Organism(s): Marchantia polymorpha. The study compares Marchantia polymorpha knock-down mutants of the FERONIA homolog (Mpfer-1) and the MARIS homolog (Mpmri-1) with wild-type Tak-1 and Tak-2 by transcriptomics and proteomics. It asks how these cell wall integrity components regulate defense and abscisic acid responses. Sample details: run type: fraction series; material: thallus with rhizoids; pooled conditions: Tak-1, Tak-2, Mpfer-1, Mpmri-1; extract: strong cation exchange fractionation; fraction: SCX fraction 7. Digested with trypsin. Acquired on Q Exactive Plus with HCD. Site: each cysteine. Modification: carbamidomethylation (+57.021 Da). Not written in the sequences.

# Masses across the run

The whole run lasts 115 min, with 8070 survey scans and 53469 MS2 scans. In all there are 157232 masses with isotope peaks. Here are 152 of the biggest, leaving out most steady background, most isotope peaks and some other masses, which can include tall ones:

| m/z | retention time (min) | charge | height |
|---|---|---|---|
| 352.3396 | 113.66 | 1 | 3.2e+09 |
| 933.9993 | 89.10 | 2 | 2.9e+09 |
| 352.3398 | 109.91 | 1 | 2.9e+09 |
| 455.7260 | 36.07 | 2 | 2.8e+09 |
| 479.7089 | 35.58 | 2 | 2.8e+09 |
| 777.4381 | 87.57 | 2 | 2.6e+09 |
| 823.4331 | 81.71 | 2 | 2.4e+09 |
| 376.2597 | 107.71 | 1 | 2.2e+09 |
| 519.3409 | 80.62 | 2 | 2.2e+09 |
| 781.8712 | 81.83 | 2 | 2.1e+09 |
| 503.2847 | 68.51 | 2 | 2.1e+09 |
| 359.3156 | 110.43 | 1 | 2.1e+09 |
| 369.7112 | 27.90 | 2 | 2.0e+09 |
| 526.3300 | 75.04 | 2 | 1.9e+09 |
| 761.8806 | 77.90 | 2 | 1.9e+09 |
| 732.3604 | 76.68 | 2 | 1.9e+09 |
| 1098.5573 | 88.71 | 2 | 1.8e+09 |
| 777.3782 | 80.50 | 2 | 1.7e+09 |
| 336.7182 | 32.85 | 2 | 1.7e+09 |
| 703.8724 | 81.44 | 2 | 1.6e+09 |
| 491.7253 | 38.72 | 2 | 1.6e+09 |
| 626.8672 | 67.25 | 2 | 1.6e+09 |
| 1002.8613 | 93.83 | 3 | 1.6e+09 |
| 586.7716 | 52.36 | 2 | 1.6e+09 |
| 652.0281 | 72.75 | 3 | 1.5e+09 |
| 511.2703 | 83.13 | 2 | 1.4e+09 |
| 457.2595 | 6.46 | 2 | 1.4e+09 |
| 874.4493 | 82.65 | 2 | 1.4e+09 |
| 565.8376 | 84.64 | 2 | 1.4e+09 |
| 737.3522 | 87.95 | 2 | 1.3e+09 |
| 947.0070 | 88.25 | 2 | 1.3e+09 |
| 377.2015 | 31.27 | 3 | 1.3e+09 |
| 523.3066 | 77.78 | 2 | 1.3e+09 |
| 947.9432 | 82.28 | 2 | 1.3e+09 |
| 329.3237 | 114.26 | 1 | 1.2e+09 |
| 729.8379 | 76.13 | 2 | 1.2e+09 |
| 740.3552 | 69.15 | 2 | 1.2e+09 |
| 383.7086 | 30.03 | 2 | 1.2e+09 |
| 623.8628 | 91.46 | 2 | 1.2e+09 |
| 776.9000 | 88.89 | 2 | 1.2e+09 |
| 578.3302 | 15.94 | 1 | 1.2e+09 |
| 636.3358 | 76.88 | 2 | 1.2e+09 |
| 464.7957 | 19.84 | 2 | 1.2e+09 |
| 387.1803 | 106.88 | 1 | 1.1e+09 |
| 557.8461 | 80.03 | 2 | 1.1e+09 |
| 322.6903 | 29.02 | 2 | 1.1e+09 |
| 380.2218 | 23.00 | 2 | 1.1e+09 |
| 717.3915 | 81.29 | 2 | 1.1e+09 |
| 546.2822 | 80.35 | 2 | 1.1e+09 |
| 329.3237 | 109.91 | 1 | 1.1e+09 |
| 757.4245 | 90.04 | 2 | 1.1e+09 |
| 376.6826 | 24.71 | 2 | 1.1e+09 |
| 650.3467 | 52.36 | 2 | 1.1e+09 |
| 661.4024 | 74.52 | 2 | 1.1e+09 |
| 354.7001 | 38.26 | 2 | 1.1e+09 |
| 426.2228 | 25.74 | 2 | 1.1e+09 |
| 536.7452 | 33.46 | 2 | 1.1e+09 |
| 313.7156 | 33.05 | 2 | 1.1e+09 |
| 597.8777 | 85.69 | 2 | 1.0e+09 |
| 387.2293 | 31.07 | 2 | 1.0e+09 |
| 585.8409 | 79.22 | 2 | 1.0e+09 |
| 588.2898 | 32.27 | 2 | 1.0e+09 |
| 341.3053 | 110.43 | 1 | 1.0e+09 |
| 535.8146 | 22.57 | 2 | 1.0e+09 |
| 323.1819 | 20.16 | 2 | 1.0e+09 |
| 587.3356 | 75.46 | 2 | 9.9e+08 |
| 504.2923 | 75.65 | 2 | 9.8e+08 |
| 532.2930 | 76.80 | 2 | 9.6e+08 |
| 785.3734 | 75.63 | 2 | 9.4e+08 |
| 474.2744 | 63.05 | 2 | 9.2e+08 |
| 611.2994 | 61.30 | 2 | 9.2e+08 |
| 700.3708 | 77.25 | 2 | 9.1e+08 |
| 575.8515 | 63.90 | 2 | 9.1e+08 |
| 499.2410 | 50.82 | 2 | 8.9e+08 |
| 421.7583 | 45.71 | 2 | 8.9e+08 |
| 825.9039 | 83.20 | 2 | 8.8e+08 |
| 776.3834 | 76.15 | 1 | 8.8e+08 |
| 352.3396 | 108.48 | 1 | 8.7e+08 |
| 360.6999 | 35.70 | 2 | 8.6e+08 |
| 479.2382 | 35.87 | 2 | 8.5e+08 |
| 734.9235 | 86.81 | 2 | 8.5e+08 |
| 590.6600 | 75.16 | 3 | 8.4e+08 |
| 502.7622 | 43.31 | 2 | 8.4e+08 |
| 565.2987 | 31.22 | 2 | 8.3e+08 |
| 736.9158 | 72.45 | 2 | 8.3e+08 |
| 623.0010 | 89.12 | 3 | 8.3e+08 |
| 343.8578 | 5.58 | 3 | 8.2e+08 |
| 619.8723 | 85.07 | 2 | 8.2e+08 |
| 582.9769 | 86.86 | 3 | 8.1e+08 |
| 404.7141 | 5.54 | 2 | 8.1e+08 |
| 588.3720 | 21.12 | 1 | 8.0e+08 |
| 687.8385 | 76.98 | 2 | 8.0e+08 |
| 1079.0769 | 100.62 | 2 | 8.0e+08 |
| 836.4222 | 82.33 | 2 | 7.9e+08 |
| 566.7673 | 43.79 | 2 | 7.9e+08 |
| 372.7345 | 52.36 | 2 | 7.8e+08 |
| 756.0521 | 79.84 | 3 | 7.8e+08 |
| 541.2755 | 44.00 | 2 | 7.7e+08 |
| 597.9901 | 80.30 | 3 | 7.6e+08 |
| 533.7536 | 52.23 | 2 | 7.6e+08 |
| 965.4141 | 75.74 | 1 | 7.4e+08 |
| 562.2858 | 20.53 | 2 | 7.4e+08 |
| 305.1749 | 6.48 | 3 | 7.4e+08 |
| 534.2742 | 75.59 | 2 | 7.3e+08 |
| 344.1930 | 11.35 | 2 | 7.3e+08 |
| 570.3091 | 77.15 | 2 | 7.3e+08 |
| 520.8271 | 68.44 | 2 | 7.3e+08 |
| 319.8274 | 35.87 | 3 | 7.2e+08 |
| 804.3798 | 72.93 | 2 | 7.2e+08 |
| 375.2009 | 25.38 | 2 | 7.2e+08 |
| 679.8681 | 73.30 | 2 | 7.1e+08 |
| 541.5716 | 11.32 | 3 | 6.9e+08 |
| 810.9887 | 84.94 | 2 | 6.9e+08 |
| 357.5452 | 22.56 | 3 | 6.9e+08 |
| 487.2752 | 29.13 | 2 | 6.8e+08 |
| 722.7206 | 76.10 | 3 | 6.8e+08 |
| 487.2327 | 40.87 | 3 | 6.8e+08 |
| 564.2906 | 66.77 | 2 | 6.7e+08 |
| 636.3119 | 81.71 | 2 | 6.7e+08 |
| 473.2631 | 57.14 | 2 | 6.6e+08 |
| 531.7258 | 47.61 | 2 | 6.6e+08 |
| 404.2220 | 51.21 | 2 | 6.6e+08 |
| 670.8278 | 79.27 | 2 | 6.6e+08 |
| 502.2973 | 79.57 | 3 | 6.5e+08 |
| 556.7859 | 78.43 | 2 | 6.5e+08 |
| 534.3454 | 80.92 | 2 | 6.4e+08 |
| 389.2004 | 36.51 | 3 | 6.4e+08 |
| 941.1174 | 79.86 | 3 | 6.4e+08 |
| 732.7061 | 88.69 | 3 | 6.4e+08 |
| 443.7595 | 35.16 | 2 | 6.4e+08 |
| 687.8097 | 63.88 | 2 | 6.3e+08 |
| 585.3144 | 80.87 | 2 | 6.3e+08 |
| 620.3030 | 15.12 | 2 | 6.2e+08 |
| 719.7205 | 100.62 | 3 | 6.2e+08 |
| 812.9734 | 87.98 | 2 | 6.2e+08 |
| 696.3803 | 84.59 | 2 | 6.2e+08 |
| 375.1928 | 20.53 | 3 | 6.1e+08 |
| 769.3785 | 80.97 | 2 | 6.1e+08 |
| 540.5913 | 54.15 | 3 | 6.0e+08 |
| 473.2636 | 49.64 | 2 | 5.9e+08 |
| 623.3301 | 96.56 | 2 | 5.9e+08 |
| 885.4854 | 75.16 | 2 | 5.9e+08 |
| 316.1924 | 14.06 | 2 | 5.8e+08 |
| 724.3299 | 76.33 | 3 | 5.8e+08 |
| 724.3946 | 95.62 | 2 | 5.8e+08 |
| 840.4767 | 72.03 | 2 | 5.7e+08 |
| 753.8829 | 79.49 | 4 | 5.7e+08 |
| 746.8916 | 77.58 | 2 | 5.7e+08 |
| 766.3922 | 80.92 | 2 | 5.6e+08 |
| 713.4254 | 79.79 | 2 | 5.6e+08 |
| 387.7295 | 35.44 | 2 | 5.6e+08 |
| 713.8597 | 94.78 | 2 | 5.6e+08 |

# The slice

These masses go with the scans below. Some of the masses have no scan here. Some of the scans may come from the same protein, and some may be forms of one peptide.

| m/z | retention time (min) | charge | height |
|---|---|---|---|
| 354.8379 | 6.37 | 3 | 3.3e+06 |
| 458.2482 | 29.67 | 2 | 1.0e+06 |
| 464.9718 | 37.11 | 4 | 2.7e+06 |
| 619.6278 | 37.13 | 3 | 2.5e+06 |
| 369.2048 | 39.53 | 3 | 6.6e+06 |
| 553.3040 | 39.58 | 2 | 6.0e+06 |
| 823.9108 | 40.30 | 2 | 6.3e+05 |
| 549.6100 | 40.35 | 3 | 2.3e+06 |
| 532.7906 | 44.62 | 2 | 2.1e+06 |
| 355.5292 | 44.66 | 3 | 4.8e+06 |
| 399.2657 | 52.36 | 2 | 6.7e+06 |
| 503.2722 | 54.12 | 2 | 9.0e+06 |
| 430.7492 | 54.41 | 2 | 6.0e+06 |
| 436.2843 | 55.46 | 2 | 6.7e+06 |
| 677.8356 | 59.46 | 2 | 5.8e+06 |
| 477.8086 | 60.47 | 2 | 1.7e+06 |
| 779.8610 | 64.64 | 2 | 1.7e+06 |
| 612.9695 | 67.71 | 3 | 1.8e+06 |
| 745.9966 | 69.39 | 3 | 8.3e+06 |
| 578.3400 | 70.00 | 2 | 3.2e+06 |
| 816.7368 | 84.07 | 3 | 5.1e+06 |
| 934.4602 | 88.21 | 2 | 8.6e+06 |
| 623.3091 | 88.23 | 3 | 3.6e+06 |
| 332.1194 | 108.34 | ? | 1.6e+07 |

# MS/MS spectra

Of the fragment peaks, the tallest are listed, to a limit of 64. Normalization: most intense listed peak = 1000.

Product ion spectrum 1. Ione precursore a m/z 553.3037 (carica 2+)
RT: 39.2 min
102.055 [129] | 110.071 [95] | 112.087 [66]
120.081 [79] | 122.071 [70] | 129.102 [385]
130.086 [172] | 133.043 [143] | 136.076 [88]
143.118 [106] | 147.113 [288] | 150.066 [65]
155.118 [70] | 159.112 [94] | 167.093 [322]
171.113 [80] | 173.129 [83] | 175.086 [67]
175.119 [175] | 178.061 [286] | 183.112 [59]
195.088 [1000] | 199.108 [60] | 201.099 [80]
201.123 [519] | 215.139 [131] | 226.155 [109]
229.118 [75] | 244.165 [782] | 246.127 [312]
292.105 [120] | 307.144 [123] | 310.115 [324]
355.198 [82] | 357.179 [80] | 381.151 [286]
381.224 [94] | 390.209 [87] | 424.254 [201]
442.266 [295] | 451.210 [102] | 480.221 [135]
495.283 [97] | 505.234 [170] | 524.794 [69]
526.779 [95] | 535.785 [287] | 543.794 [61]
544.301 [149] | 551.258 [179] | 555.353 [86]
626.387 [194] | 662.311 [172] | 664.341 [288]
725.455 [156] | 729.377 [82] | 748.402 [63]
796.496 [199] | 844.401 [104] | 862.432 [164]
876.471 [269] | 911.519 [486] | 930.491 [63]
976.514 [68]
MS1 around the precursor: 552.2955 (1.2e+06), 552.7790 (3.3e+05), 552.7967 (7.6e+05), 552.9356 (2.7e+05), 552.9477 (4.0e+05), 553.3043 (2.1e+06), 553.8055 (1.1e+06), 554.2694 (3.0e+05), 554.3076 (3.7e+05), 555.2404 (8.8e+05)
Fragment assignments: 147.113: y1 +K, 244.165: y2 +P, 442.266: y4 +PT, 555.353: y5 +L, 626.387: y6 +A, 725.455: y7 +V, 796.496: y8 +A, 911.519: y9 +D, 524.794: y10++ +H, 195.088: b2 +GH, 310.115: b3 +D, 381.151: b4 +A, 480.221: b5 +V, 551.258: b6 +A, 664.341: b7 +L, 129.102: y1-H2O, 130.086: y1-NH3, 226.155: y2-H2O, 424.254: y4-H2O, 292.105: b3-H2O, 167.093: a2, 544.301: p-H2O++, 143.118: internal AV-CO, 171.113: internal AV, 199.108: internal PT, 357.179: internal DAVA, 110.071: H immonium
Hits:
  GHDAVALPTPK (firm, 99%)
Source protein: ribulose-phosphate 3-epimerase (AXG93_3964s1060, A0A176WCC3)

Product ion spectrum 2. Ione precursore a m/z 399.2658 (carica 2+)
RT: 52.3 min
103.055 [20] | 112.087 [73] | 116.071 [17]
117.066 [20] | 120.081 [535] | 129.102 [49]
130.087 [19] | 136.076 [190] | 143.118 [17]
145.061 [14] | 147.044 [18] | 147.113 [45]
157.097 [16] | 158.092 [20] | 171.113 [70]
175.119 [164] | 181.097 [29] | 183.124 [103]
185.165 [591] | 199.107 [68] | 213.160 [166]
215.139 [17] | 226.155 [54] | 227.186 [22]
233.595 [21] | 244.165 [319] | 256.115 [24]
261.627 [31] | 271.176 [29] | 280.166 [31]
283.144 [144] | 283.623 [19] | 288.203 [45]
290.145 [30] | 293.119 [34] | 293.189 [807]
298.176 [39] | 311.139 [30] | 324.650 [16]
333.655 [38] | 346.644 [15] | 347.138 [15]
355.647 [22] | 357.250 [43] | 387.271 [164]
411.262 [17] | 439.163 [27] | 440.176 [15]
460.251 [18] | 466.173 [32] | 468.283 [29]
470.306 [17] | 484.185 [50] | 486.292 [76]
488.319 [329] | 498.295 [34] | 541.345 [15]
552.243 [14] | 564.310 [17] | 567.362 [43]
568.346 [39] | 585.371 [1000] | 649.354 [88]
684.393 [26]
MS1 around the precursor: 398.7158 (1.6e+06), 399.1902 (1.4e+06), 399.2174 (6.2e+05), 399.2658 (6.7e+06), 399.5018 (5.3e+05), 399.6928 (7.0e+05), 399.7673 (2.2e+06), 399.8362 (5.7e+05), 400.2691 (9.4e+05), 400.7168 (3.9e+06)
Fragment assignments: 175.119: y1 +R, 288.203: y2 +I, 387.271: y3 +V, 488.319: y4 +T, 585.371: y5 +P, 293.189: y5++, 213.160: b2 +VL, 411.262: b4 +PT, 158.092: y1-NH3, 271.176: y2-NH3, 470.306: y4-H2O, 567.362: y5-H2O, 568.346: y5-NH3, 185.165: a2, 171.113: internal PT-CO, 181.097: internal PT-H2O, 199.107: internal PT, 280.166: internal PTV-H2O, 298.176: internal PTV, 112.087: R-NH3 immonium
Hits:
  VLPTVIR (firm, 99%)
Source protein: Protein kinase domain-containing protein (MARPO_0025s0051, A0A2R6XB84)

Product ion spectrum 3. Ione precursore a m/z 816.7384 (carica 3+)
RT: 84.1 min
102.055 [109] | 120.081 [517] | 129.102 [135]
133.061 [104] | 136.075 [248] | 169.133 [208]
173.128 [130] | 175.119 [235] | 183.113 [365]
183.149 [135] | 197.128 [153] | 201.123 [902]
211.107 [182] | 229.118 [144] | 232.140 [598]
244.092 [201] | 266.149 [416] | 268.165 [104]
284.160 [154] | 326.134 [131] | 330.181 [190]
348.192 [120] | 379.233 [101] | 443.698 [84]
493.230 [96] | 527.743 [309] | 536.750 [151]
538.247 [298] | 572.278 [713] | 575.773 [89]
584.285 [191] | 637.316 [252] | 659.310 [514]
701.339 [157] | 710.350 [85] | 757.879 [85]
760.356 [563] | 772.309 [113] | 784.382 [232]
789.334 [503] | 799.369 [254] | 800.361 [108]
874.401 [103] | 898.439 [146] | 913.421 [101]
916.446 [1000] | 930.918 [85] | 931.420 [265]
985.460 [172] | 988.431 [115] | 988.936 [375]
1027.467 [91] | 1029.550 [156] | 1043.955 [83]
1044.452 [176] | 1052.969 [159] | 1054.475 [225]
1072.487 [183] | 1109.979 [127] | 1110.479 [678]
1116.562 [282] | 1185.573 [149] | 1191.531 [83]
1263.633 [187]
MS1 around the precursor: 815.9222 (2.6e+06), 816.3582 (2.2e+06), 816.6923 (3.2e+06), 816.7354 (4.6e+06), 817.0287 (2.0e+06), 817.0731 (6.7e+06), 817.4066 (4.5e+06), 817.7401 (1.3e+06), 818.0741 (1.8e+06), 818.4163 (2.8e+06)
Fragment assignments: 175.119: y1 +R, 232.140: y2 +G, 572.278: y5 +PQD, 659.310: y6 +S, 760.356: y7 +T, 916.446: y9 +VG, 1116.562: y11 +SL, 1263.633: y12 +F, 789.334: b8, 443.698: b9++ +P, 985.460: b10 +V, 493.230: b10++, 1072.487: b11 +S, 536.750: b11++, 1185.573: b12 +I, 799.369: y8-H2O, 898.439: y9-H2O, 772.309: b8-NH3, 1054.475: b11-H2O, 527.743: b11-H2O++, 584.285: b12-H2O++, 701.339: b14-H2O++, 757.879: b15-H2O++, 169.133: internal PV-CO, 173.128: internal SI-CO, 183.113: internal SI-H2O, 197.128: internal PV, 201.123: internal SI, 244.092: internal QD, 266.149: internal PVS-H2O, 268.165: internal APV, 284.160: internal PVS, 330.181: internal SIF-H2O, 348.192: internal SIF, 120.081: F immonium
Hits:
  GTSKDDNAPVSIFSLVGTSPQDGR (firm, 99%)
Source protein: Protein kinase domain-containing protein (MARPO_0025s0051, A0A2R6XB84)

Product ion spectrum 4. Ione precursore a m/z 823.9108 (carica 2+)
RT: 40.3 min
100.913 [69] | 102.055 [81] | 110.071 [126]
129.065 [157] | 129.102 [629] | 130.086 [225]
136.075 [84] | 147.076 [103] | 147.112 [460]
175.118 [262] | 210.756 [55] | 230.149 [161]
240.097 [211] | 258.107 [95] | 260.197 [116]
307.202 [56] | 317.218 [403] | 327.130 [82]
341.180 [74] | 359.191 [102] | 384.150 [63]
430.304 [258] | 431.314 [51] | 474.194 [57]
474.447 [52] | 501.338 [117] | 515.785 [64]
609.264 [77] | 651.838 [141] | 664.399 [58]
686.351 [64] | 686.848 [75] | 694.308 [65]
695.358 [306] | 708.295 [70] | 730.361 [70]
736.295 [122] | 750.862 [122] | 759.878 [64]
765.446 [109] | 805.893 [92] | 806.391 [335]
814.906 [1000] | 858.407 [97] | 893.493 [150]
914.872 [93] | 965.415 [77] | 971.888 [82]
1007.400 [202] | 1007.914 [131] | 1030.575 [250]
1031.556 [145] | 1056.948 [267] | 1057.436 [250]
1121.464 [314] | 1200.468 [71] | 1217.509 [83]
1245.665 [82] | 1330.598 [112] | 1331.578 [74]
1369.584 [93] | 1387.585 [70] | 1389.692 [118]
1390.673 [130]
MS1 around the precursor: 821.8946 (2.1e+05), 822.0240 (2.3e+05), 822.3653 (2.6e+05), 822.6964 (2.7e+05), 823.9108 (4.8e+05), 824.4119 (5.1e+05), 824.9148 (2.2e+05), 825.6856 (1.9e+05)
Fragment assignments: 147.112: y1 +K, 260.197: y2 +I, 317.218: y3 +G, 430.304: y4 +L, 501.338: y5 +A, 664.399: y6 +Y, 765.446: y7 +T, 893.493: y8 +Q, 1030.575: y9 +H, 515.785: y9++, 1245.665: y11 +SQ, 651.838: y12++ +G, 1389.692: y13 +S, 695.358: y13++, 258.107: b2 +EQ, 1217.509: b11, 609.264: b11++, 1330.598: b12 +L, 694.308: b13++ +G, 750.862: b14++ +I, 129.102: y1-H2O, 130.086: y1-NH3, 686.351: y13-H2O++, 686.848: y13-NH3++, 240.097: b2-H2O, 327.130: b3-H2O, 384.150: b4-H2O, 736.295: b7-H2O, 965.415: b9-H2O, 1200.468: b11-NH3, 102.055: a1, 814.906: p-H2O++, 110.071: H immonium, 136.075: Y immonium
Hits:
  EQSGSQHQTYALGIK (firm, 99%)
Source protein: Electron transfer flavoprotein-ubiquinone oxidoreductase (AXG93_2167s1300, A0A176W472)

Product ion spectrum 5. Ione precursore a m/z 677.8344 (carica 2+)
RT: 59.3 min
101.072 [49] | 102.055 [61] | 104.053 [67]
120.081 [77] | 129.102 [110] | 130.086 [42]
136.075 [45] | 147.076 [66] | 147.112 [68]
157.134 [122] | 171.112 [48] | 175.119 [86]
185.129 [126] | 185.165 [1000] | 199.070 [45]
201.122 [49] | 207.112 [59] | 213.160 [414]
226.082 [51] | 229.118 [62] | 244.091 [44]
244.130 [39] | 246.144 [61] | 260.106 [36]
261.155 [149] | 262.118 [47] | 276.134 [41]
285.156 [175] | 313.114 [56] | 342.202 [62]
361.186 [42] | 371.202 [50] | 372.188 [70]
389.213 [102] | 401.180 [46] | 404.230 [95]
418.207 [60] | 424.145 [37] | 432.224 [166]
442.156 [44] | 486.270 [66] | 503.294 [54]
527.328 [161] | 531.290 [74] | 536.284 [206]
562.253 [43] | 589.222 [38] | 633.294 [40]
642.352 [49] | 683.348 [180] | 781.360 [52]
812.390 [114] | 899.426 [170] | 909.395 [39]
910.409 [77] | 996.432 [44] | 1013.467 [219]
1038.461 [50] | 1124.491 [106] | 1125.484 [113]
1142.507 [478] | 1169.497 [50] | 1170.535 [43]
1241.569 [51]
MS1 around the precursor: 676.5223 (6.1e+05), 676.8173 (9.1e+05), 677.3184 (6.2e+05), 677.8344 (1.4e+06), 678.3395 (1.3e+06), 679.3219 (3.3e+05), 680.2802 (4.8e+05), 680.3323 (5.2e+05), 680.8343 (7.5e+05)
Fragment assignments: 147.112: y1 +K, 261.155: y2 +N, 389.213: y3 +Q, 536.284: y4 +F, 683.348: y5 +F, 812.390: y6 +E, 899.426: y7 +S, 1013.467: y8 +N, 1142.507: y9 +E, 1241.569: y10 +V, 213.160: b2 +LV, 342.202: b3 +E, 129.102: y1-H2O, 130.086: y1-NH3, 244.130: y2-NH3, 371.202: y3-H2O, 372.188: y3-NH3, 996.432: y8-NH3, 1124.491: y9-H2O, 1125.484: y9-NH3, 185.165: a2, 201.122: internal VE-CO, 226.082: internal EN-H2O, 229.118: internal VE, 244.091: internal EN, 276.134: internal FQ, 101.072: Q immonium, 102.055: E immonium, 120.081: F immonium
Hits:
  LVENSEFFQNK (firm, 99%)
Source protein: Protein kinase domain-containing protein (MARPO_0025s0051, A0A2R6XB84)

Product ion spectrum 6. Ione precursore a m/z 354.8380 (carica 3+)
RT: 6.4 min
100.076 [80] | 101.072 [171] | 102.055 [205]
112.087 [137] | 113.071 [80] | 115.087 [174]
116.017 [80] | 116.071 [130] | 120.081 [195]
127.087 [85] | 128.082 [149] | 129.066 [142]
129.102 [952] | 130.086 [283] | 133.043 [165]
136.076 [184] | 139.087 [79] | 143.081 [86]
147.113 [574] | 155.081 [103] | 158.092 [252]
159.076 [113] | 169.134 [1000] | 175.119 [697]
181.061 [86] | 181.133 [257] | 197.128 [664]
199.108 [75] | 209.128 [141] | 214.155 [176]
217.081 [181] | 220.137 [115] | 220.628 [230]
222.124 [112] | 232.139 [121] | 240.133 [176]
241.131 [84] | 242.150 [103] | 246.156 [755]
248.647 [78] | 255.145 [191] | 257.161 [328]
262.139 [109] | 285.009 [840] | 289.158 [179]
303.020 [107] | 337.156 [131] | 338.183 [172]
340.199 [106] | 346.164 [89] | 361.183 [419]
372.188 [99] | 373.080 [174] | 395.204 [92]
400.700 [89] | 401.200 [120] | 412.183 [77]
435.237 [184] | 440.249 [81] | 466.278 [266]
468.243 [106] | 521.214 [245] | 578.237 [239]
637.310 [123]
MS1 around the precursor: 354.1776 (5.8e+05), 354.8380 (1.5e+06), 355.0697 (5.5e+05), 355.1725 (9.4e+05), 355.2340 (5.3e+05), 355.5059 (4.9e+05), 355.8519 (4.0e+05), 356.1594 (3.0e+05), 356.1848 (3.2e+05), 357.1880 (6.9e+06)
Fragment assignments: 175.119: y1 +R, 246.156: y2 +A, 361.183: y3 +D, 521.214: y4 +C, 578.237: y5 +G, 346.164: y6++ +I, 257.161: b2 +QK, 372.188: b3 +D, 158.092: y1-NH3, 337.156: y6-H2O++, 240.133: b2-NH3, 120.081: b2-H2O++, 468.243: b4-NH3, 101.072: a1, 112.087: R-NH3 immonium, 133.043: C(cam) immonium
Hits:
  QKDIGCDAR (firm, 99%)
Source protein: Uncharacterized protein (AXG93_1520s1120, A0A176VG97)

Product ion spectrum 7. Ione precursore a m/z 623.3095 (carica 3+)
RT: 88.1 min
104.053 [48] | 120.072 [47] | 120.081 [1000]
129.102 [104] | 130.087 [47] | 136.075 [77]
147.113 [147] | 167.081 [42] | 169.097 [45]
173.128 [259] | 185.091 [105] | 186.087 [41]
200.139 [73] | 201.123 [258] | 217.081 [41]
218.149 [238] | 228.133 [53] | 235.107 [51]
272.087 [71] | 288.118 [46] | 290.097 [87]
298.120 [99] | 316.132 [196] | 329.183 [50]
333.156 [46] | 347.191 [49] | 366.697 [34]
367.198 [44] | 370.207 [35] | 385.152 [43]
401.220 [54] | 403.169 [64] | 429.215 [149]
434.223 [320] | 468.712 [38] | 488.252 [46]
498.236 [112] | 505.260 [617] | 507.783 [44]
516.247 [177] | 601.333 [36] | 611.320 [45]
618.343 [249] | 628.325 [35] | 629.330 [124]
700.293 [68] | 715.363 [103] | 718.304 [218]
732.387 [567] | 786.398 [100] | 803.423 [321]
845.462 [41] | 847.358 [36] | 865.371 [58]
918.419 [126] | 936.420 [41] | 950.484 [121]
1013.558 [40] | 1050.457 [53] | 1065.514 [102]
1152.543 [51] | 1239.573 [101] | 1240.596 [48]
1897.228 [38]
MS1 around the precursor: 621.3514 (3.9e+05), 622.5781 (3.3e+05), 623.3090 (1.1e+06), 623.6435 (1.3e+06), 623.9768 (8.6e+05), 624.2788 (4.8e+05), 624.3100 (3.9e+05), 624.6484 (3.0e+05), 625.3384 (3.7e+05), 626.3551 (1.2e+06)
Fragment assignments: 147.113: y1 +K, 218.149: y2 +A, 347.191: y3 +E, 434.223: y4 +S, 505.260: y5 +A, 618.343: y6 +L, 732.387: y7 +N, 366.697: y7++, 803.423: y8 +A, 950.484: y9 +F, 1065.514: y10 +D, 1152.543: y11 +S, 1239.573: y12 +S, 201.123: b2 +IS, 516.247: b5 +PSM, 629.330: b6 +L, 918.419: b9 +SSD, 129.102: y1-H2O, 130.087: y1-NH3, 200.139: y2-H2O, 329.183: y3-H2O, 715.363: y7-NH3, 786.398: y8-NH3, 367.198: b4-H2O, 498.236: b5-H2O, 611.320: b6-H2O, 173.128: a2, 488.252: a5, 601.333: a6, 167.081: internal SP-H2O, 185.091: internal SP, 186.087: internal AN, 217.081: internal SE, 228.133: internal NL, 272.087: internal SSD-H2O, 288.118: internal ASE, 290.097: internal SSD, 298.120: internal PSM-H2O, 316.132: internal PSM, 333.156: internal FAN, 370.207: internal ANLA, 429.215: internal PSML, 104.053: M immonium, 120.081: F immonium
Hits:
  ISPSMLSSDFANLASEAK (firm, 99%)
Source protein: ribulose-phosphate 3-epimerase (AXG93_3964s1060, A0A176WCC3)

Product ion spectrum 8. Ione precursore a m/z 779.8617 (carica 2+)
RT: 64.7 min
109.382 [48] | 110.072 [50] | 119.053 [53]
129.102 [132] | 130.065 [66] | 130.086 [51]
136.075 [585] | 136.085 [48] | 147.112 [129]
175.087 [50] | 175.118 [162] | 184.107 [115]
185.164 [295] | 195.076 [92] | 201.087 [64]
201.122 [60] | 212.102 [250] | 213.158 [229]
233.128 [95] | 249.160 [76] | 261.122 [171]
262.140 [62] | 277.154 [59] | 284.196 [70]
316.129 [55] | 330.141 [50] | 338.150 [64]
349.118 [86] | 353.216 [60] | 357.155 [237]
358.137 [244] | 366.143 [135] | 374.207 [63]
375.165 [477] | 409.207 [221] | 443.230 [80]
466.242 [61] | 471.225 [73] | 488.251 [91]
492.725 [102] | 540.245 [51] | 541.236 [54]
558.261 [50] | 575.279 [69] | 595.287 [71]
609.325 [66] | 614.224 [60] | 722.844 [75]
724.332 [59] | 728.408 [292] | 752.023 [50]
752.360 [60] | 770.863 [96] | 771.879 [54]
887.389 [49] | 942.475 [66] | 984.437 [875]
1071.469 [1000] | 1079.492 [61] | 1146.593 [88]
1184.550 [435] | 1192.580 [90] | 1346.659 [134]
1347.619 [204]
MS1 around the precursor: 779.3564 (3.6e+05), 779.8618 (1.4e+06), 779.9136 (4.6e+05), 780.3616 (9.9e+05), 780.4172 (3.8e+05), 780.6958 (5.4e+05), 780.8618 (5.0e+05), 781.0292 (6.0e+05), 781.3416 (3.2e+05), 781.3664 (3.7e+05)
Fragment assignments: 175.118: y1 +R, 466.242: y3 +YQ, 595.287: y4 +E, 724.332: y5 +E, 887.389: y6 +Y, 984.437: y7 +P, 492.725: y7++, 1071.469: y8 +S, 1184.550: y9 +L, 1347.619: y10 +Y, 722.844: y11++ +P, 212.102: b2 +NP, 375.165: b3 +Y, 488.251: b4 +L, 575.279: b5 +S, 195.076: b2-NH3, 357.155: b3-H2O, 358.137: b3-NH3, 471.225: b4-NH3, 558.261: b5-NH3, 184.107: a2, 770.863: p-H2O++, 201.122: internal LS, 233.128: internal PY-CO, 249.160: internal YL-CO, 261.122: internal PY, 277.154: internal YL, 374.207: internal PYL, 136.075: Y immonium
Hits:
  NPYLSPYEEYQR (firm, 99%)
Source protein: Electron transfer flavoprotein-ubiquinone oxidoreductase (AXG93_2167s1300, A0A176W472)

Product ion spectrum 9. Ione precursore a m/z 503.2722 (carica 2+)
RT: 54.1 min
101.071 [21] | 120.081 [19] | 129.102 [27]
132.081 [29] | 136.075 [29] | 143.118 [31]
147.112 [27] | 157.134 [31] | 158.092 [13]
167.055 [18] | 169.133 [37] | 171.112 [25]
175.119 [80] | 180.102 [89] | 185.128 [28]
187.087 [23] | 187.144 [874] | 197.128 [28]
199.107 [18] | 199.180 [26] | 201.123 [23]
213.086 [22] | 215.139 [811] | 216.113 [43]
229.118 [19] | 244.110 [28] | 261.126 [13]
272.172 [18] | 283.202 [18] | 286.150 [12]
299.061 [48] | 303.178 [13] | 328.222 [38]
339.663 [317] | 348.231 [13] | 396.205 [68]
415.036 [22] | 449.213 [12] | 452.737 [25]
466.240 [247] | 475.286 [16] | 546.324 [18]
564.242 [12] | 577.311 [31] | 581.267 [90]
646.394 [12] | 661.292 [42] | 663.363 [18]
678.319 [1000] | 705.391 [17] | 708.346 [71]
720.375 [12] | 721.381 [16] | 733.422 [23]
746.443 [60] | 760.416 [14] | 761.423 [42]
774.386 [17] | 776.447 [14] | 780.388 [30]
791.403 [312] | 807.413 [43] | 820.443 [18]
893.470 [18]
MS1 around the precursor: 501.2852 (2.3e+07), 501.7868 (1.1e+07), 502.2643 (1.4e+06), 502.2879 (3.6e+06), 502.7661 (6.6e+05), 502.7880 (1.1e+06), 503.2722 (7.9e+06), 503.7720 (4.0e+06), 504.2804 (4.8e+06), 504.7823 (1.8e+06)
Fragment assignments: 175.119: y1 +R, 303.178: y2 +Q, 466.240: y3 +Y, 581.267: y4 +D, 678.319: y5 +P, 339.663: y5++, 791.403: y6 +L, 396.205: y6++, 215.139: b2 +TL, 328.222: b3 +L, 158.092: y1-NH3, 286.150: y2-NH3, 449.213: y3-NH3, 564.242: y4-NH3, 661.292: y5-NH3, 197.128: b2-H2O, 187.144: a2, 213.086: internal PD, 101.071: Q immonium, 136.075: Y immonium
Hits:
  TLLPDYQR (firm, 99%)
Source protein: Protein kinase domain-containing protein (MARPO_0025s0051, A0A2R6XB84)
Likely interfering peptide: LM(ox)SLAGLASK (2+, m/z 503.78): 147.112: y1, 261.126: b2, 475.286: y5, 546.324: y6, 746.443: y8, 893.470: y9

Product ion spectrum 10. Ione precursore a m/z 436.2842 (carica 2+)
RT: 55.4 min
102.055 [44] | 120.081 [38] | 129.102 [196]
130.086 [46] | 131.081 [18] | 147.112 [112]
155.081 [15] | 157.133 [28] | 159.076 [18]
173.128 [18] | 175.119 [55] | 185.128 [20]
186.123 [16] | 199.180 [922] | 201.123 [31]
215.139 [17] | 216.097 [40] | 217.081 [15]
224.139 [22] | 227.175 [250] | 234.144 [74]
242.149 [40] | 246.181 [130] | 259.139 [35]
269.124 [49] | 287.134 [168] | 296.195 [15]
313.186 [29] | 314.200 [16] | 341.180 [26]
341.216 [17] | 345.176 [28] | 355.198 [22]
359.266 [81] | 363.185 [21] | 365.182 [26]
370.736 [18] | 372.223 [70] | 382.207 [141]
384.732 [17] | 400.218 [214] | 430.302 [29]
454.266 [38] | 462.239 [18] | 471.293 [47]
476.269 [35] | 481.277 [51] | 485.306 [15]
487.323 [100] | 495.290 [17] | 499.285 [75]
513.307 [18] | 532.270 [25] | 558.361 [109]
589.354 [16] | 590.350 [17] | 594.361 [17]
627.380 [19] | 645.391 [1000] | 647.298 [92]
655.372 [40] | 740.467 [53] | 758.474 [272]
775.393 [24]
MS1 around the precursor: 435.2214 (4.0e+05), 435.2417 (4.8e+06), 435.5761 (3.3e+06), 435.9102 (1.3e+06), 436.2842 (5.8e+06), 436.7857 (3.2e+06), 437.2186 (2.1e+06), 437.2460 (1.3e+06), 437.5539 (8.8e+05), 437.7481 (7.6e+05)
Fragment assignments: 147.112: y1 +K, 246.181: y2 +V, 359.266: y3 +L, 430.302: y4 +A, 487.323: y5 +G, 558.361: y6 +A, 645.391: y7 +S, 758.474: y8 +L, 227.175: b2 +IL, 513.307: b6, 129.102: y1-H2O, 130.086: y1-NH3, 627.380: y7-H2O, 740.467: y8-H2O, 370.736: y8-H2O++, 296.195: b3-H2O, 495.290: b6-H2O, 199.180: a2, 485.306: a6, 131.081: internal SA-CO, 157.133: internal AL-CO, 159.076: internal SA, 173.128: internal LS-CO, 185.128: internal AL, 201.123: internal LS, 216.097: internal SAG, 242.149: internal GAL, 287.134: internal SAGA, 313.186: internal AGAL, 341.216: internal GALV
Hits:
  ILSAGALVK (firm, 99%)
Source protein: Pentacotripeptide-repeat region of PRORP domain-containing protein (AXG93_731s1110, A0A176VNS6)

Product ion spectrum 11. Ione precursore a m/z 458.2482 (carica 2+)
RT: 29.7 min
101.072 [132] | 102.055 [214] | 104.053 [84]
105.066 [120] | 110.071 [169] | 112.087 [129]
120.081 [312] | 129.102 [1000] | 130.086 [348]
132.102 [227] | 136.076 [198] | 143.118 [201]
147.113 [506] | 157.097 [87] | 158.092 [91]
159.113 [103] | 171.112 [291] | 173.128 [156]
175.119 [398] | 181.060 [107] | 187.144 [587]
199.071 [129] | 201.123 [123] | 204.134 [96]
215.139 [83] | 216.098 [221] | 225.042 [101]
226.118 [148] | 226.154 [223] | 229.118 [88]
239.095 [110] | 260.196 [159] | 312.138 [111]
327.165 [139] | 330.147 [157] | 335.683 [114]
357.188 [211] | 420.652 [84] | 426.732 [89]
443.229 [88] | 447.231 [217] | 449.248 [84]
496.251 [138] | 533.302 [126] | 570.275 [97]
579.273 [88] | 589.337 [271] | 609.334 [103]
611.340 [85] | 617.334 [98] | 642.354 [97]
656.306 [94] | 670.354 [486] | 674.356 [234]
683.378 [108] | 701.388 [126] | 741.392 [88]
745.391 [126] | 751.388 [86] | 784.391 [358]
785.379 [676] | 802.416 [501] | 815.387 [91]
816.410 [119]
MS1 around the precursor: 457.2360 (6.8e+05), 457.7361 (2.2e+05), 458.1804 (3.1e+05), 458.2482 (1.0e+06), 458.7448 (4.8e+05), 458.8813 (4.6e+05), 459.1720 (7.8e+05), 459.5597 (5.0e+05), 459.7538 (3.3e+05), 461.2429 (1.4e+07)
Fragment assignments: 132.102: y1 +L, 816.410: y7, 201.123: b2 +VT, 670.354: b6, 335.683: b6++, 784.391: b7 +N, 229.118: y2-NH3, 327.165: b6-NH3++, 173.128: a2, 642.354: a6, 449.248: p-H2O++, 102.055: E immonium, 112.087: R-NH3 immonium
Hits:
  VTRPSENL (tentative, 40%)
  none of these (tentative, 60%)
Source protein: Protein kinase domain-containing protein (MARPO_0025s0051, A0A2R6XB84), if the peptide is right
Likely interfering peptide: IGAGGLGTGGR (2+, m/z 458.25): 171.112: b2, 175.119: y1, 447.231: y5, 617.334: y7, 674.356: y8, 741.392: b10, 745.391: y9, 802.416: y10

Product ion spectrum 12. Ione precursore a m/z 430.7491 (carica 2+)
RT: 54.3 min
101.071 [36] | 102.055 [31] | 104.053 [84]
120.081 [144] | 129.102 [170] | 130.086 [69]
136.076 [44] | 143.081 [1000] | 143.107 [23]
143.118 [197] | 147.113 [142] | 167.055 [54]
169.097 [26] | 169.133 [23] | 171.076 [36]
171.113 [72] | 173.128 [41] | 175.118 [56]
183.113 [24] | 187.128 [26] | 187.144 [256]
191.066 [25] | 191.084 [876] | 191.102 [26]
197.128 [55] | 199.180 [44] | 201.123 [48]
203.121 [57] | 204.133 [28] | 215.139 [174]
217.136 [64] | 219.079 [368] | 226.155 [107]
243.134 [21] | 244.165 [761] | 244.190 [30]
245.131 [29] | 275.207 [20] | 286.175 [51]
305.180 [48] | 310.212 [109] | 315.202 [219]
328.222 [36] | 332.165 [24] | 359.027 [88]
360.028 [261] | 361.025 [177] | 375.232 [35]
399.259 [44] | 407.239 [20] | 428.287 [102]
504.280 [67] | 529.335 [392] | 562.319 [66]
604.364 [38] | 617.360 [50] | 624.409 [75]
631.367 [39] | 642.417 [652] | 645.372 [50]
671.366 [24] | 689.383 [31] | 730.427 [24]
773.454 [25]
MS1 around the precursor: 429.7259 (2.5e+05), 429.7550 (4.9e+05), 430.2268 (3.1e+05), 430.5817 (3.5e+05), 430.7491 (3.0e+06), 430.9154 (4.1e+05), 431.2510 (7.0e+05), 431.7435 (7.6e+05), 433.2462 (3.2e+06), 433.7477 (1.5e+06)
Fragment assignments: 147.113: y1 +K, 244.165: y2 +P, 315.202: y3 +A, 428.287: y4 +L, 529.335: y5 +T, 642.417: y6 +L, 773.454: y7 +M, 219.079: b2 +SM, 332.165: b3 +L, 129.102: y1-H2O, 130.086: y1-NH3, 226.155: y2-H2O, 624.409: y6-H2O, 191.084: a2, 169.097: internal AP, 187.144: internal LT-CO, 197.128: internal LT-H2O, 215.139: internal LT, 217.136: internal ML-CO, 245.131: internal ML, 286.175: internal TLA, 310.212: internal LTL-H2O, 328.222: internal LTL, 399.259: internal LTLA, 104.053: M immonium
Hits:
  SMLTLAPK (firm, 99%)
Source protein: Protein kinase domain-containing protein (MARPO_0025s0051, A0A2R6XB84)

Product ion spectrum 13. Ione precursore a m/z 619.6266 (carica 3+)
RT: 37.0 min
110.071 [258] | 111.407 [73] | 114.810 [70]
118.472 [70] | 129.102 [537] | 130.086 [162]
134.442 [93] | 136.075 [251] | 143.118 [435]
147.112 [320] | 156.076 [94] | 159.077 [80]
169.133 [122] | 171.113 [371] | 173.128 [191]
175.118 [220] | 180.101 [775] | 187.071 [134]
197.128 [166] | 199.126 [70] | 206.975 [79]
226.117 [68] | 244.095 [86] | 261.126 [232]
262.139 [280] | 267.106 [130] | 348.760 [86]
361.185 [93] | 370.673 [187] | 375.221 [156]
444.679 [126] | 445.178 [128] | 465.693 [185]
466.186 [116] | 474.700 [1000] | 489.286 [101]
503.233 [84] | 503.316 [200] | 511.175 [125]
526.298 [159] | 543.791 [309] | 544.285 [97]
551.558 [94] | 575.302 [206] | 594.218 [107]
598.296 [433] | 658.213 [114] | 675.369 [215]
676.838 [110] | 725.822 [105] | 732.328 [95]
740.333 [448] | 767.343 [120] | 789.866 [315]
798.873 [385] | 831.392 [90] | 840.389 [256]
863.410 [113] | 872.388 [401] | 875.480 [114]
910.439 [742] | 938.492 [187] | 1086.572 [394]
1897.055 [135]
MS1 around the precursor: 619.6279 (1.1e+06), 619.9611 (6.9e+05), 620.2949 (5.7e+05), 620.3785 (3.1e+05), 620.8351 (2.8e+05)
Fragment assignments: 147.112: y1 +K, 262.139: y2 +D, 375.221: y3 +L, 503.316: y4 +K, 675.369: y6 +GD, 875.480: y8 +SI, 1086.572: y10 +PN, 543.791: y10++, 676.838: y12++ +EH, 798.873: y14++ +ED, 872.388: y15++ +M(ox), 261.126: b2 +LM(ox), 129.102: y1-H2O, 130.086: y1-NH3, 840.389: y15-CH4SO++, 197.128: b2-CH4SO, 598.296: p-CH4SO+++, 511.175: internal EDEH, 110.071: H immonium
Hits:
  LM(ox)EDEHPNSIGDKLDK (firm, 99%)
Source protein: Pentacotripeptide-repeat region of PRORP domain-containing protein (AXG93_731s1110, A0A176VNS6)

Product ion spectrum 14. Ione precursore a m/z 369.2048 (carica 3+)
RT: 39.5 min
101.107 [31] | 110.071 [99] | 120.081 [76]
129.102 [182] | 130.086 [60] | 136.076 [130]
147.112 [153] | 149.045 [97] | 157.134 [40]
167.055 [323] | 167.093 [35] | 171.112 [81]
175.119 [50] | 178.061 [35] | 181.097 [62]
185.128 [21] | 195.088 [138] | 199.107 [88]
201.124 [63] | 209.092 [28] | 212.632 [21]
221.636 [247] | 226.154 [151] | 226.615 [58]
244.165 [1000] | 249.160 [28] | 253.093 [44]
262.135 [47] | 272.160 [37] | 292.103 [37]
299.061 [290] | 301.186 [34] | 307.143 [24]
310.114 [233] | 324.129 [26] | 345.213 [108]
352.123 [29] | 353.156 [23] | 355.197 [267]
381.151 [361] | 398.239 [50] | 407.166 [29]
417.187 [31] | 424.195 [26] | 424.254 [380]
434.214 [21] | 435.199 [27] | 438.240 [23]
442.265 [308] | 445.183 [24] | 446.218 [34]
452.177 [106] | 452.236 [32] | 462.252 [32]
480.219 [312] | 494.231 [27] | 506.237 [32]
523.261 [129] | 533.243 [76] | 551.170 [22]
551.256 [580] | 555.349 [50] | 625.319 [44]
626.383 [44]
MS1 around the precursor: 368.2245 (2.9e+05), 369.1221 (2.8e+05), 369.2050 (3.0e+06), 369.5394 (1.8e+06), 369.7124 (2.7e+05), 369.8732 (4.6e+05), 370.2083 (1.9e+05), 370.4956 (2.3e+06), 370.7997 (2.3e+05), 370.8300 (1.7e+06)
Same neutral mass as scan 1, in a different charge state and at about the same time. Shared peaks include scan 1's b4, b5, b6, y1, y2, y4, y5 and y6.
Fragment assignments: 147.112: y1 +K, 244.165: y2 +P, 345.213: y3 +T, 442.265: y4 +P, 221.636: y4++, 555.349: y5 +L, 626.383: y6 +A, 195.088: b2 +GH, 310.114: b3 +D, 381.151: b4 +A, 480.219: b5 +V, 551.256: b6 +A, 129.102: y1-H2O, 130.086: y1-NH3, 226.154: y2-H2O, 424.254: y4-H2O, 212.632: y4-H2O++, 292.103: b3-H2O, 533.243: b6-H2O, 167.093: a2, 353.156: a4, 523.261: a6, 157.134: internal AL-CO, 171.112: internal AV, 181.097: internal PT-H2O, 185.128: internal AL, 199.107: internal PT, 253.093: internal HD, 324.129: internal HDA, 101.107: K immonium, 110.071: H immonium
Hits:
  GHDAVALPTPK (firm, 99%)
Source protein: ribulose-phosphate 3-epimerase (AXG93_3964s1060, A0A176WCC3)

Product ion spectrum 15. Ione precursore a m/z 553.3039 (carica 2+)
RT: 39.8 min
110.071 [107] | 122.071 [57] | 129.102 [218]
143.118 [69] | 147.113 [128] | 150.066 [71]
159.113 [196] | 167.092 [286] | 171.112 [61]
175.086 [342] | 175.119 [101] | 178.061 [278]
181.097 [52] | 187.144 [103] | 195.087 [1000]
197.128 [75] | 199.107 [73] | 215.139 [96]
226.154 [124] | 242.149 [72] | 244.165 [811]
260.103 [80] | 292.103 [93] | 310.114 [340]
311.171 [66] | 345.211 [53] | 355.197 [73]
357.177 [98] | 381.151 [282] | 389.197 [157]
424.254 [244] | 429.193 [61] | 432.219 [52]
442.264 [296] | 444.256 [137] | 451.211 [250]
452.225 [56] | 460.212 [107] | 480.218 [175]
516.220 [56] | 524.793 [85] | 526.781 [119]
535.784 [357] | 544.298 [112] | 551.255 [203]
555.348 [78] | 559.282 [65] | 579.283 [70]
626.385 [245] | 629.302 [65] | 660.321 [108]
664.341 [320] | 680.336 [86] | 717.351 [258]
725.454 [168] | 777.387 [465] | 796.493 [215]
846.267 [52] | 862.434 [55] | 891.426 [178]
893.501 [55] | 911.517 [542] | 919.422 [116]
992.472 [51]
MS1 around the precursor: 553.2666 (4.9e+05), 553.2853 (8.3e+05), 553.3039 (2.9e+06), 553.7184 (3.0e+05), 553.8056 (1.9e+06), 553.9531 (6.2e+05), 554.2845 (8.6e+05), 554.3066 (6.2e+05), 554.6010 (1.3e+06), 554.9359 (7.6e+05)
The same precursor as scan 1. Recurring here: scan 1's y2, y4, y5, y6, y7, y8, y9 and y10++.
Fragment assignments: 147.113: y1 +K, 244.165: y2 +P, 345.211: y3 +T, 442.264: y4 +P, 555.348: y5 +L, 626.385: y6 +A, 725.454: y7 +V, 796.493: y8 +A, 911.517: y9 +D, 524.793: y10++ +H, 195.087: b2 +GH, 310.114: b3 +D, 381.151: b4 +A, 480.218: b5 +V, 551.255: b6 +A, 664.341: b7 +L, 862.434: b9 +PT, 129.102: y1-H2O, 226.154: y2-H2O, 424.254: y4-H2O, 893.501: y9-H2O, 292.103: b3-H2O, 167.092: a2, 452.225: a5, 544.298: p-H2O++, 143.118: internal AV-CO, 171.112: internal AV, 181.097: internal PT-H2O, 199.107: internal PT, 242.149: internal AVA, 357.177: internal DAVA, 110.071: H immonium
Hits:
  GHDAVALPTPK (firm, 99%)
Source protein: ribulose-phosphate 3-epimerase (AXG93_3964s1060, A0A176WCC3)
Likely interfering peptide: LTNPTFQER (2+, m/z 553.29): 175.119: y1, 215.139: b2, 432.219: y3, 579.283: y4, 680.336: y5, 777.387: y6, 891.426: y7, 992.472: y8

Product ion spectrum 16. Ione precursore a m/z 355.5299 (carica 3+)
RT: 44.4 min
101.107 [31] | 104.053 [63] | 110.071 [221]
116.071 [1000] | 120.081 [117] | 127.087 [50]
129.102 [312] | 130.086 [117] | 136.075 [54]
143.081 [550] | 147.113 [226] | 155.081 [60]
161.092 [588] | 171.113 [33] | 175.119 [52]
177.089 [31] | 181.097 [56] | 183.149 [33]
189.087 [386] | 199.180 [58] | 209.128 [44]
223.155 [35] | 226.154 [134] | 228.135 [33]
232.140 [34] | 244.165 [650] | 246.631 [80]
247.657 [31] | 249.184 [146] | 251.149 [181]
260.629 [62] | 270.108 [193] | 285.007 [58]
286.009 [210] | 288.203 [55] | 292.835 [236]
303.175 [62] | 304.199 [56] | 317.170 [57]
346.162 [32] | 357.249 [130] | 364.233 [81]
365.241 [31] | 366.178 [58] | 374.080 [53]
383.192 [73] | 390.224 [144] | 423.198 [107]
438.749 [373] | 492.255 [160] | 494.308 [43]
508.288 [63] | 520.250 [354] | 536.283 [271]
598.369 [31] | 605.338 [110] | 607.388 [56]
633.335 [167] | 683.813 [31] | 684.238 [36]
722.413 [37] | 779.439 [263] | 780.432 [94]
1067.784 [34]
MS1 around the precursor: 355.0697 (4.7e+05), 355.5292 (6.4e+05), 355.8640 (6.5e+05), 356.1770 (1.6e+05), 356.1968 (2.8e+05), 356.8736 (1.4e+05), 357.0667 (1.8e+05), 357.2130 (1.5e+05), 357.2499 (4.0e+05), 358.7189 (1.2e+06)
Fragment assignments: 147.113: y1 +K, 244.165: y2 +P, 357.249: y3 +L, 494.308: y4 +H, 247.657: y4++, 607.388: y5 +L, 304.199: y5++, 722.413: y6 +D, 779.439: y7 +G, 390.224: y7++, 438.749: y8++ +P, 292.835: y8+++, 189.087: b2 +ST, 129.102: y1-H2O, 130.086: y1-NH3, 226.154: y2-H2O, 161.092: a2, 270.108: internal PGD, 364.233: internal LHL, 366.178: internal DLH, 383.192: internal PGDL, 423.198: internal GDLH, 520.250: internal PGDLH, 633.335: internal PGDLHL, 101.107: K immonium, 110.071: H immonium
Hits:
  STPGDLHLPK (firm, 99%)
Source protein: Pentacotripeptide-repeat region of PRORP domain-containing protein (AXG93_731s1110, A0A176VNS6)

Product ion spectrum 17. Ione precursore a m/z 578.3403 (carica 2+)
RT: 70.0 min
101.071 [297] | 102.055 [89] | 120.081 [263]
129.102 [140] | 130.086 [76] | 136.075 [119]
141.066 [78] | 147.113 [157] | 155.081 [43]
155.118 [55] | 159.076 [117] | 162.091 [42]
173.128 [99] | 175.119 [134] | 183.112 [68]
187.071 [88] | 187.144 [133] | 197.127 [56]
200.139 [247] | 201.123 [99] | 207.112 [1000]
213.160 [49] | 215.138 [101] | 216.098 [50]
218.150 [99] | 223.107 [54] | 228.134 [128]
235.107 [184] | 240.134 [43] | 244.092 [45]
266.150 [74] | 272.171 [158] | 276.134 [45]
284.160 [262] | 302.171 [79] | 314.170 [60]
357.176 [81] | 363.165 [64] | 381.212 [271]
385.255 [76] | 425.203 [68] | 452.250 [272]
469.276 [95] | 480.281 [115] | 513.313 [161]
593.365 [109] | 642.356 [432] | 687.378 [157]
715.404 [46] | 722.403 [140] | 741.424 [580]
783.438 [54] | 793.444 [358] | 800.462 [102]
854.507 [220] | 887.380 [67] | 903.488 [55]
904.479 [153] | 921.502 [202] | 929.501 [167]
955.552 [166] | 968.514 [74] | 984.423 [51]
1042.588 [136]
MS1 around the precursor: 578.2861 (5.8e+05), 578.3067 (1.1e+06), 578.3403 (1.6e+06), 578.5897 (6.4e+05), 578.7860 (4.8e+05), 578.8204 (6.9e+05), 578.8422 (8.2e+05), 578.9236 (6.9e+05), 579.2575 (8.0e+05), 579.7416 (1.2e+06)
Fragment assignments: 175.119: y1 +R, 272.171: y2 +P, 385.255: y3 +L, 513.313: y4 +Q, 642.356: y5 +E, 741.424: y6 +V, 854.507: y7 +L, 955.552: y8 +T, 1042.588: y9 +S, 201.123: b2 +LS, 302.171: b3 +T, 469.276: y8-H2O++, 183.112: b2-H2O, 284.160: b3-H2O, 173.128: a2, 101.071: Q immonium, 102.055: E immonium
Hits:
  LSTLVEQLPR (firm, 99%)
Source protein: Protein kinase domain-containing protein (MARPO_0025s0051, A0A2R6XB84)
Likely interfering peptide: NIEIGIVGADR (2+, m/z 578.82): 228.134: b2, 357.176: b3, 687.378: y7, 800.462: y8, 929.501: y9

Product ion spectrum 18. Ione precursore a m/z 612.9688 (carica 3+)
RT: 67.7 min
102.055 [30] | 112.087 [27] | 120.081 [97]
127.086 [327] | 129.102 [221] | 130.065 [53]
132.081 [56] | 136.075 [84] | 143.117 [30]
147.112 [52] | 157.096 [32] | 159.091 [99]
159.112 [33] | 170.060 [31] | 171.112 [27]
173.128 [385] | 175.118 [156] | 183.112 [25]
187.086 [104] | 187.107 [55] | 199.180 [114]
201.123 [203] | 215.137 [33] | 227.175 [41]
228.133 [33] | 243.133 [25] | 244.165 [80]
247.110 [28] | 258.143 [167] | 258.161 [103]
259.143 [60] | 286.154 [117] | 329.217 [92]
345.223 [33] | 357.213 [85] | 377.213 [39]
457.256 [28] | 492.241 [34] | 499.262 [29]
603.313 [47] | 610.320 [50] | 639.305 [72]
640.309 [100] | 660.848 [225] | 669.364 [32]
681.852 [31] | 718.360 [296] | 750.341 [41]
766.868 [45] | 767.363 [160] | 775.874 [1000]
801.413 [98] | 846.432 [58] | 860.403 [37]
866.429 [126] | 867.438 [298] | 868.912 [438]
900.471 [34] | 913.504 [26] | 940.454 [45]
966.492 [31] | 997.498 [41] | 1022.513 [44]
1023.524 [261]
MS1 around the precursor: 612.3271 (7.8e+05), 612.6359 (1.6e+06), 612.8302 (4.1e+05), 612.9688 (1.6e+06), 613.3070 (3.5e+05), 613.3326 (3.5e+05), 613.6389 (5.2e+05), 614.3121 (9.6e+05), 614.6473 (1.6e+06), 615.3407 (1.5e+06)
Fragment assignments: 175.118: y1 +R, 345.223: y3 +VA, 603.313: y5 +EE, 801.413: y7 +PT, 900.471: y8 +V, 610.320: y10++ +YR, 660.848: y11++ +T, 718.360: y12++ +D, 775.874: y13++ +D, 868.912: y14++ +W, 286.154: b2 +VW, 766.868: y13-H2O++, 767.363: y13-NH3++, 860.403: y14-NH3++, 258.161: a2, 143.117: internal VA-CO, 171.112: internal VA, 102.055: E immonium, 112.087: R-NH3 immonium, 136.075: Y immonium, 159.091: W immonium
Hits:
  VWDDTYRVPTEEVAR selected as M+1 (firm, 99%)
Source protein: Pentacotripeptide-repeat region of PRORP domain-containing protein (AXG93_731s1110, A0A176VNS6)

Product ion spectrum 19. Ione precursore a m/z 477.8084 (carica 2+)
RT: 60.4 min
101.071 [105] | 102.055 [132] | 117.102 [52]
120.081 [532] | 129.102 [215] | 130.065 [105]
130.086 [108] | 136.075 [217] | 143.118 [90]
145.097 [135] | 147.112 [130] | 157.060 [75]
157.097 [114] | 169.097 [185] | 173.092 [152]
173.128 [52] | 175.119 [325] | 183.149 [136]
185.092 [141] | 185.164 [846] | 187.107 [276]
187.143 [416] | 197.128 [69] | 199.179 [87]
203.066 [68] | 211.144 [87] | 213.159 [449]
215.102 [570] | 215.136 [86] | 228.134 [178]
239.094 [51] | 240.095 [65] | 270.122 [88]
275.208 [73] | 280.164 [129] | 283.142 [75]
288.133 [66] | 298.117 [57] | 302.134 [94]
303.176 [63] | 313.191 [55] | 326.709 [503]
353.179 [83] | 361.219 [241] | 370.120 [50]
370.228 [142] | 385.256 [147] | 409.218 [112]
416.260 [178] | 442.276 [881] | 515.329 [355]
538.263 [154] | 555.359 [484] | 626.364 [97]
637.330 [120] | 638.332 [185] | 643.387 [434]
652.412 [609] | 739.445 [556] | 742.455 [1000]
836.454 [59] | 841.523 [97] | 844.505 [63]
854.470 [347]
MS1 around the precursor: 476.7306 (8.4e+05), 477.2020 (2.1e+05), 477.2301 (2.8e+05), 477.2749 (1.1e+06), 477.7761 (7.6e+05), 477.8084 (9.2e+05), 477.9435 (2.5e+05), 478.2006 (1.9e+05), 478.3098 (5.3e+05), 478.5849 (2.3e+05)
Fragment assignments: 175.119: y1 +R, 303.176: y2 +Q, 416.260: y3 +L, 515.329: y4 +V, 643.387: y5 +Q, 742.455: y6 +V, 841.523: y7 +V, 213.159: b2 +LV, 626.364: y5-NH3, 185.164: a2, 101.071: Q immonium
Hits:
  LVVQVLQR (firm, 99%)
Source protein: Pentacotripeptide-repeat region of PRORP domain-containing protein (AXG93_731s1110, A0A176VNS6)

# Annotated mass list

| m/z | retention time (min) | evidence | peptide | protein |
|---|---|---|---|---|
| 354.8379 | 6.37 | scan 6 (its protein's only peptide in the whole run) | QKDIGCDAR | Uncharacterized protein (A0A176VG97) (rests on one peptide) |
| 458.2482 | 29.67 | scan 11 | VTRPSENL (only a guess) | Protein kinase domain-containing protein (A0A2R6XB84), if the peptide is right |
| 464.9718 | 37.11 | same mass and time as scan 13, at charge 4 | LM(ox)EDEHPNSIGDKLDK | Pentacotripeptide-repeat region of PRORP domain-containing protein (A0A176VNS6) |
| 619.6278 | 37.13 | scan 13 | LM(ox)EDEHPNSIGDKLDK | Pentacotripeptide-repeat region of PRORP domain-containing protein (A0A176VNS6) |
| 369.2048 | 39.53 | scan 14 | GHDAVALPTPK | ribulose-phosphate 3-epimerase (A0A176WCC3) |
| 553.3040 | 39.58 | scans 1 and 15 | GHDAVALPTPK | ribulose-phosphate 3-epimerase (A0A176WCC3) |
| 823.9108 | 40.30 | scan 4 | EQSGSQHQTYALGIK | Electron transfer flavoprotein-ubiquinone oxidoreductase (A0A176W472) |
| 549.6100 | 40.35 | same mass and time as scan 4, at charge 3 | EQSGSQHQTYALGIK | Electron transfer flavoprotein-ubiquinone oxidoreductase (A0A176W472) |
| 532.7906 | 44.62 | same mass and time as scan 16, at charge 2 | STPGDLHLPK | Pentacotripeptide-repeat region of PRORP domain-containing protein (A0A176VNS6) |
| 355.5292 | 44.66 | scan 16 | STPGDLHLPK | Pentacotripeptide-repeat region of PRORP domain-containing protein (A0A176VNS6) |
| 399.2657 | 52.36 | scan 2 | VLPTVIR | Protein kinase domain-containing protein (A0A2R6XB84) |
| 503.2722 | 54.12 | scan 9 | TLLPDYQR | Protein kinase domain-containing protein (A0A2R6XB84) |
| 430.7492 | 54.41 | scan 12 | SMLTLAPK | Protein kinase domain-containing protein (A0A2R6XB84) |
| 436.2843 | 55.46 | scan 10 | ILSAGALVK | Pentacotripeptide-repeat region of PRORP domain-containing protein (A0A176VNS6) |
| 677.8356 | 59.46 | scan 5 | LVENSEFFQNK | Protein kinase domain-containing protein (A0A2R6XB84) |
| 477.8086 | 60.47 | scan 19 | LVVQVLQR | Pentacotripeptide-repeat region of PRORP domain-containing protein (A0A176VNS6) |
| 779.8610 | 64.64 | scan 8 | NPYLSPYEEYQR | Electron transfer flavoprotein-ubiquinone oxidoreductase (A0A176W472) |
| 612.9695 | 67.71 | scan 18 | VWDDTYRVPTEEVAR selected as M+1 | Pentacotripeptide-repeat region of PRORP domain-containing protein (A0A176VNS6) |
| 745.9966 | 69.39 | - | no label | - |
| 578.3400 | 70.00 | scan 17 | LSTLVEQLPR | Protein kinase domain-containing protein (A0A2R6XB84) |
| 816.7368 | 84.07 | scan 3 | GTSKDDNAPVSIFSLVGTSPQDGR | Protein kinase domain-containing protein (A0A2R6XB84) |
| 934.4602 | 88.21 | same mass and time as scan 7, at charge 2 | ISPSMLSSDFANLASEAK | ribulose-phosphate 3-epimerase (A0A176WCC3) |
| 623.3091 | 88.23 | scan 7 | ISPSMLSSDFANLASEAK | ribulose-phosphate 3-epimerase (A0A176WCC3) |
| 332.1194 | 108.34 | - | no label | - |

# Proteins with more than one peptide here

- Scans 1, 7, 14 and 15: 2 peptides of ribulose-phosphate 3-epimerase (AXG93_3964s1060, A0A176WCC3). These scans cover residues 2-30 of its 242 residues.
- Scans 2, 3, 5, 9, 12 and 17: 6 peptides of Protein kinase domain-containing protein (MARPO_0025s0051, A0A2R6XB84). These scans cover residues 38-61, 254-261, 276-286, 312-321, 365-371 and 426-433 of its 825 residues. Scan 11 may belong here too.
- Scans 4 and 8: 2 peptides of Electron transfer flavoprotein-ubiquinone oxidoreductase (AXG93_2167s1300, A0A176W472). These scans cover residues 336-350 and 381-392 of its 621 residues.
- Scans 10, 13, 16, 18 and 19: 5 peptides of Pentacotripeptide-repeat region of PRORP domain-containing protein (AXG93_731s1110, A0A176VNS6). These scans cover residues 246-255, 542-566, 575-582 and 813-827 of its 844 residues.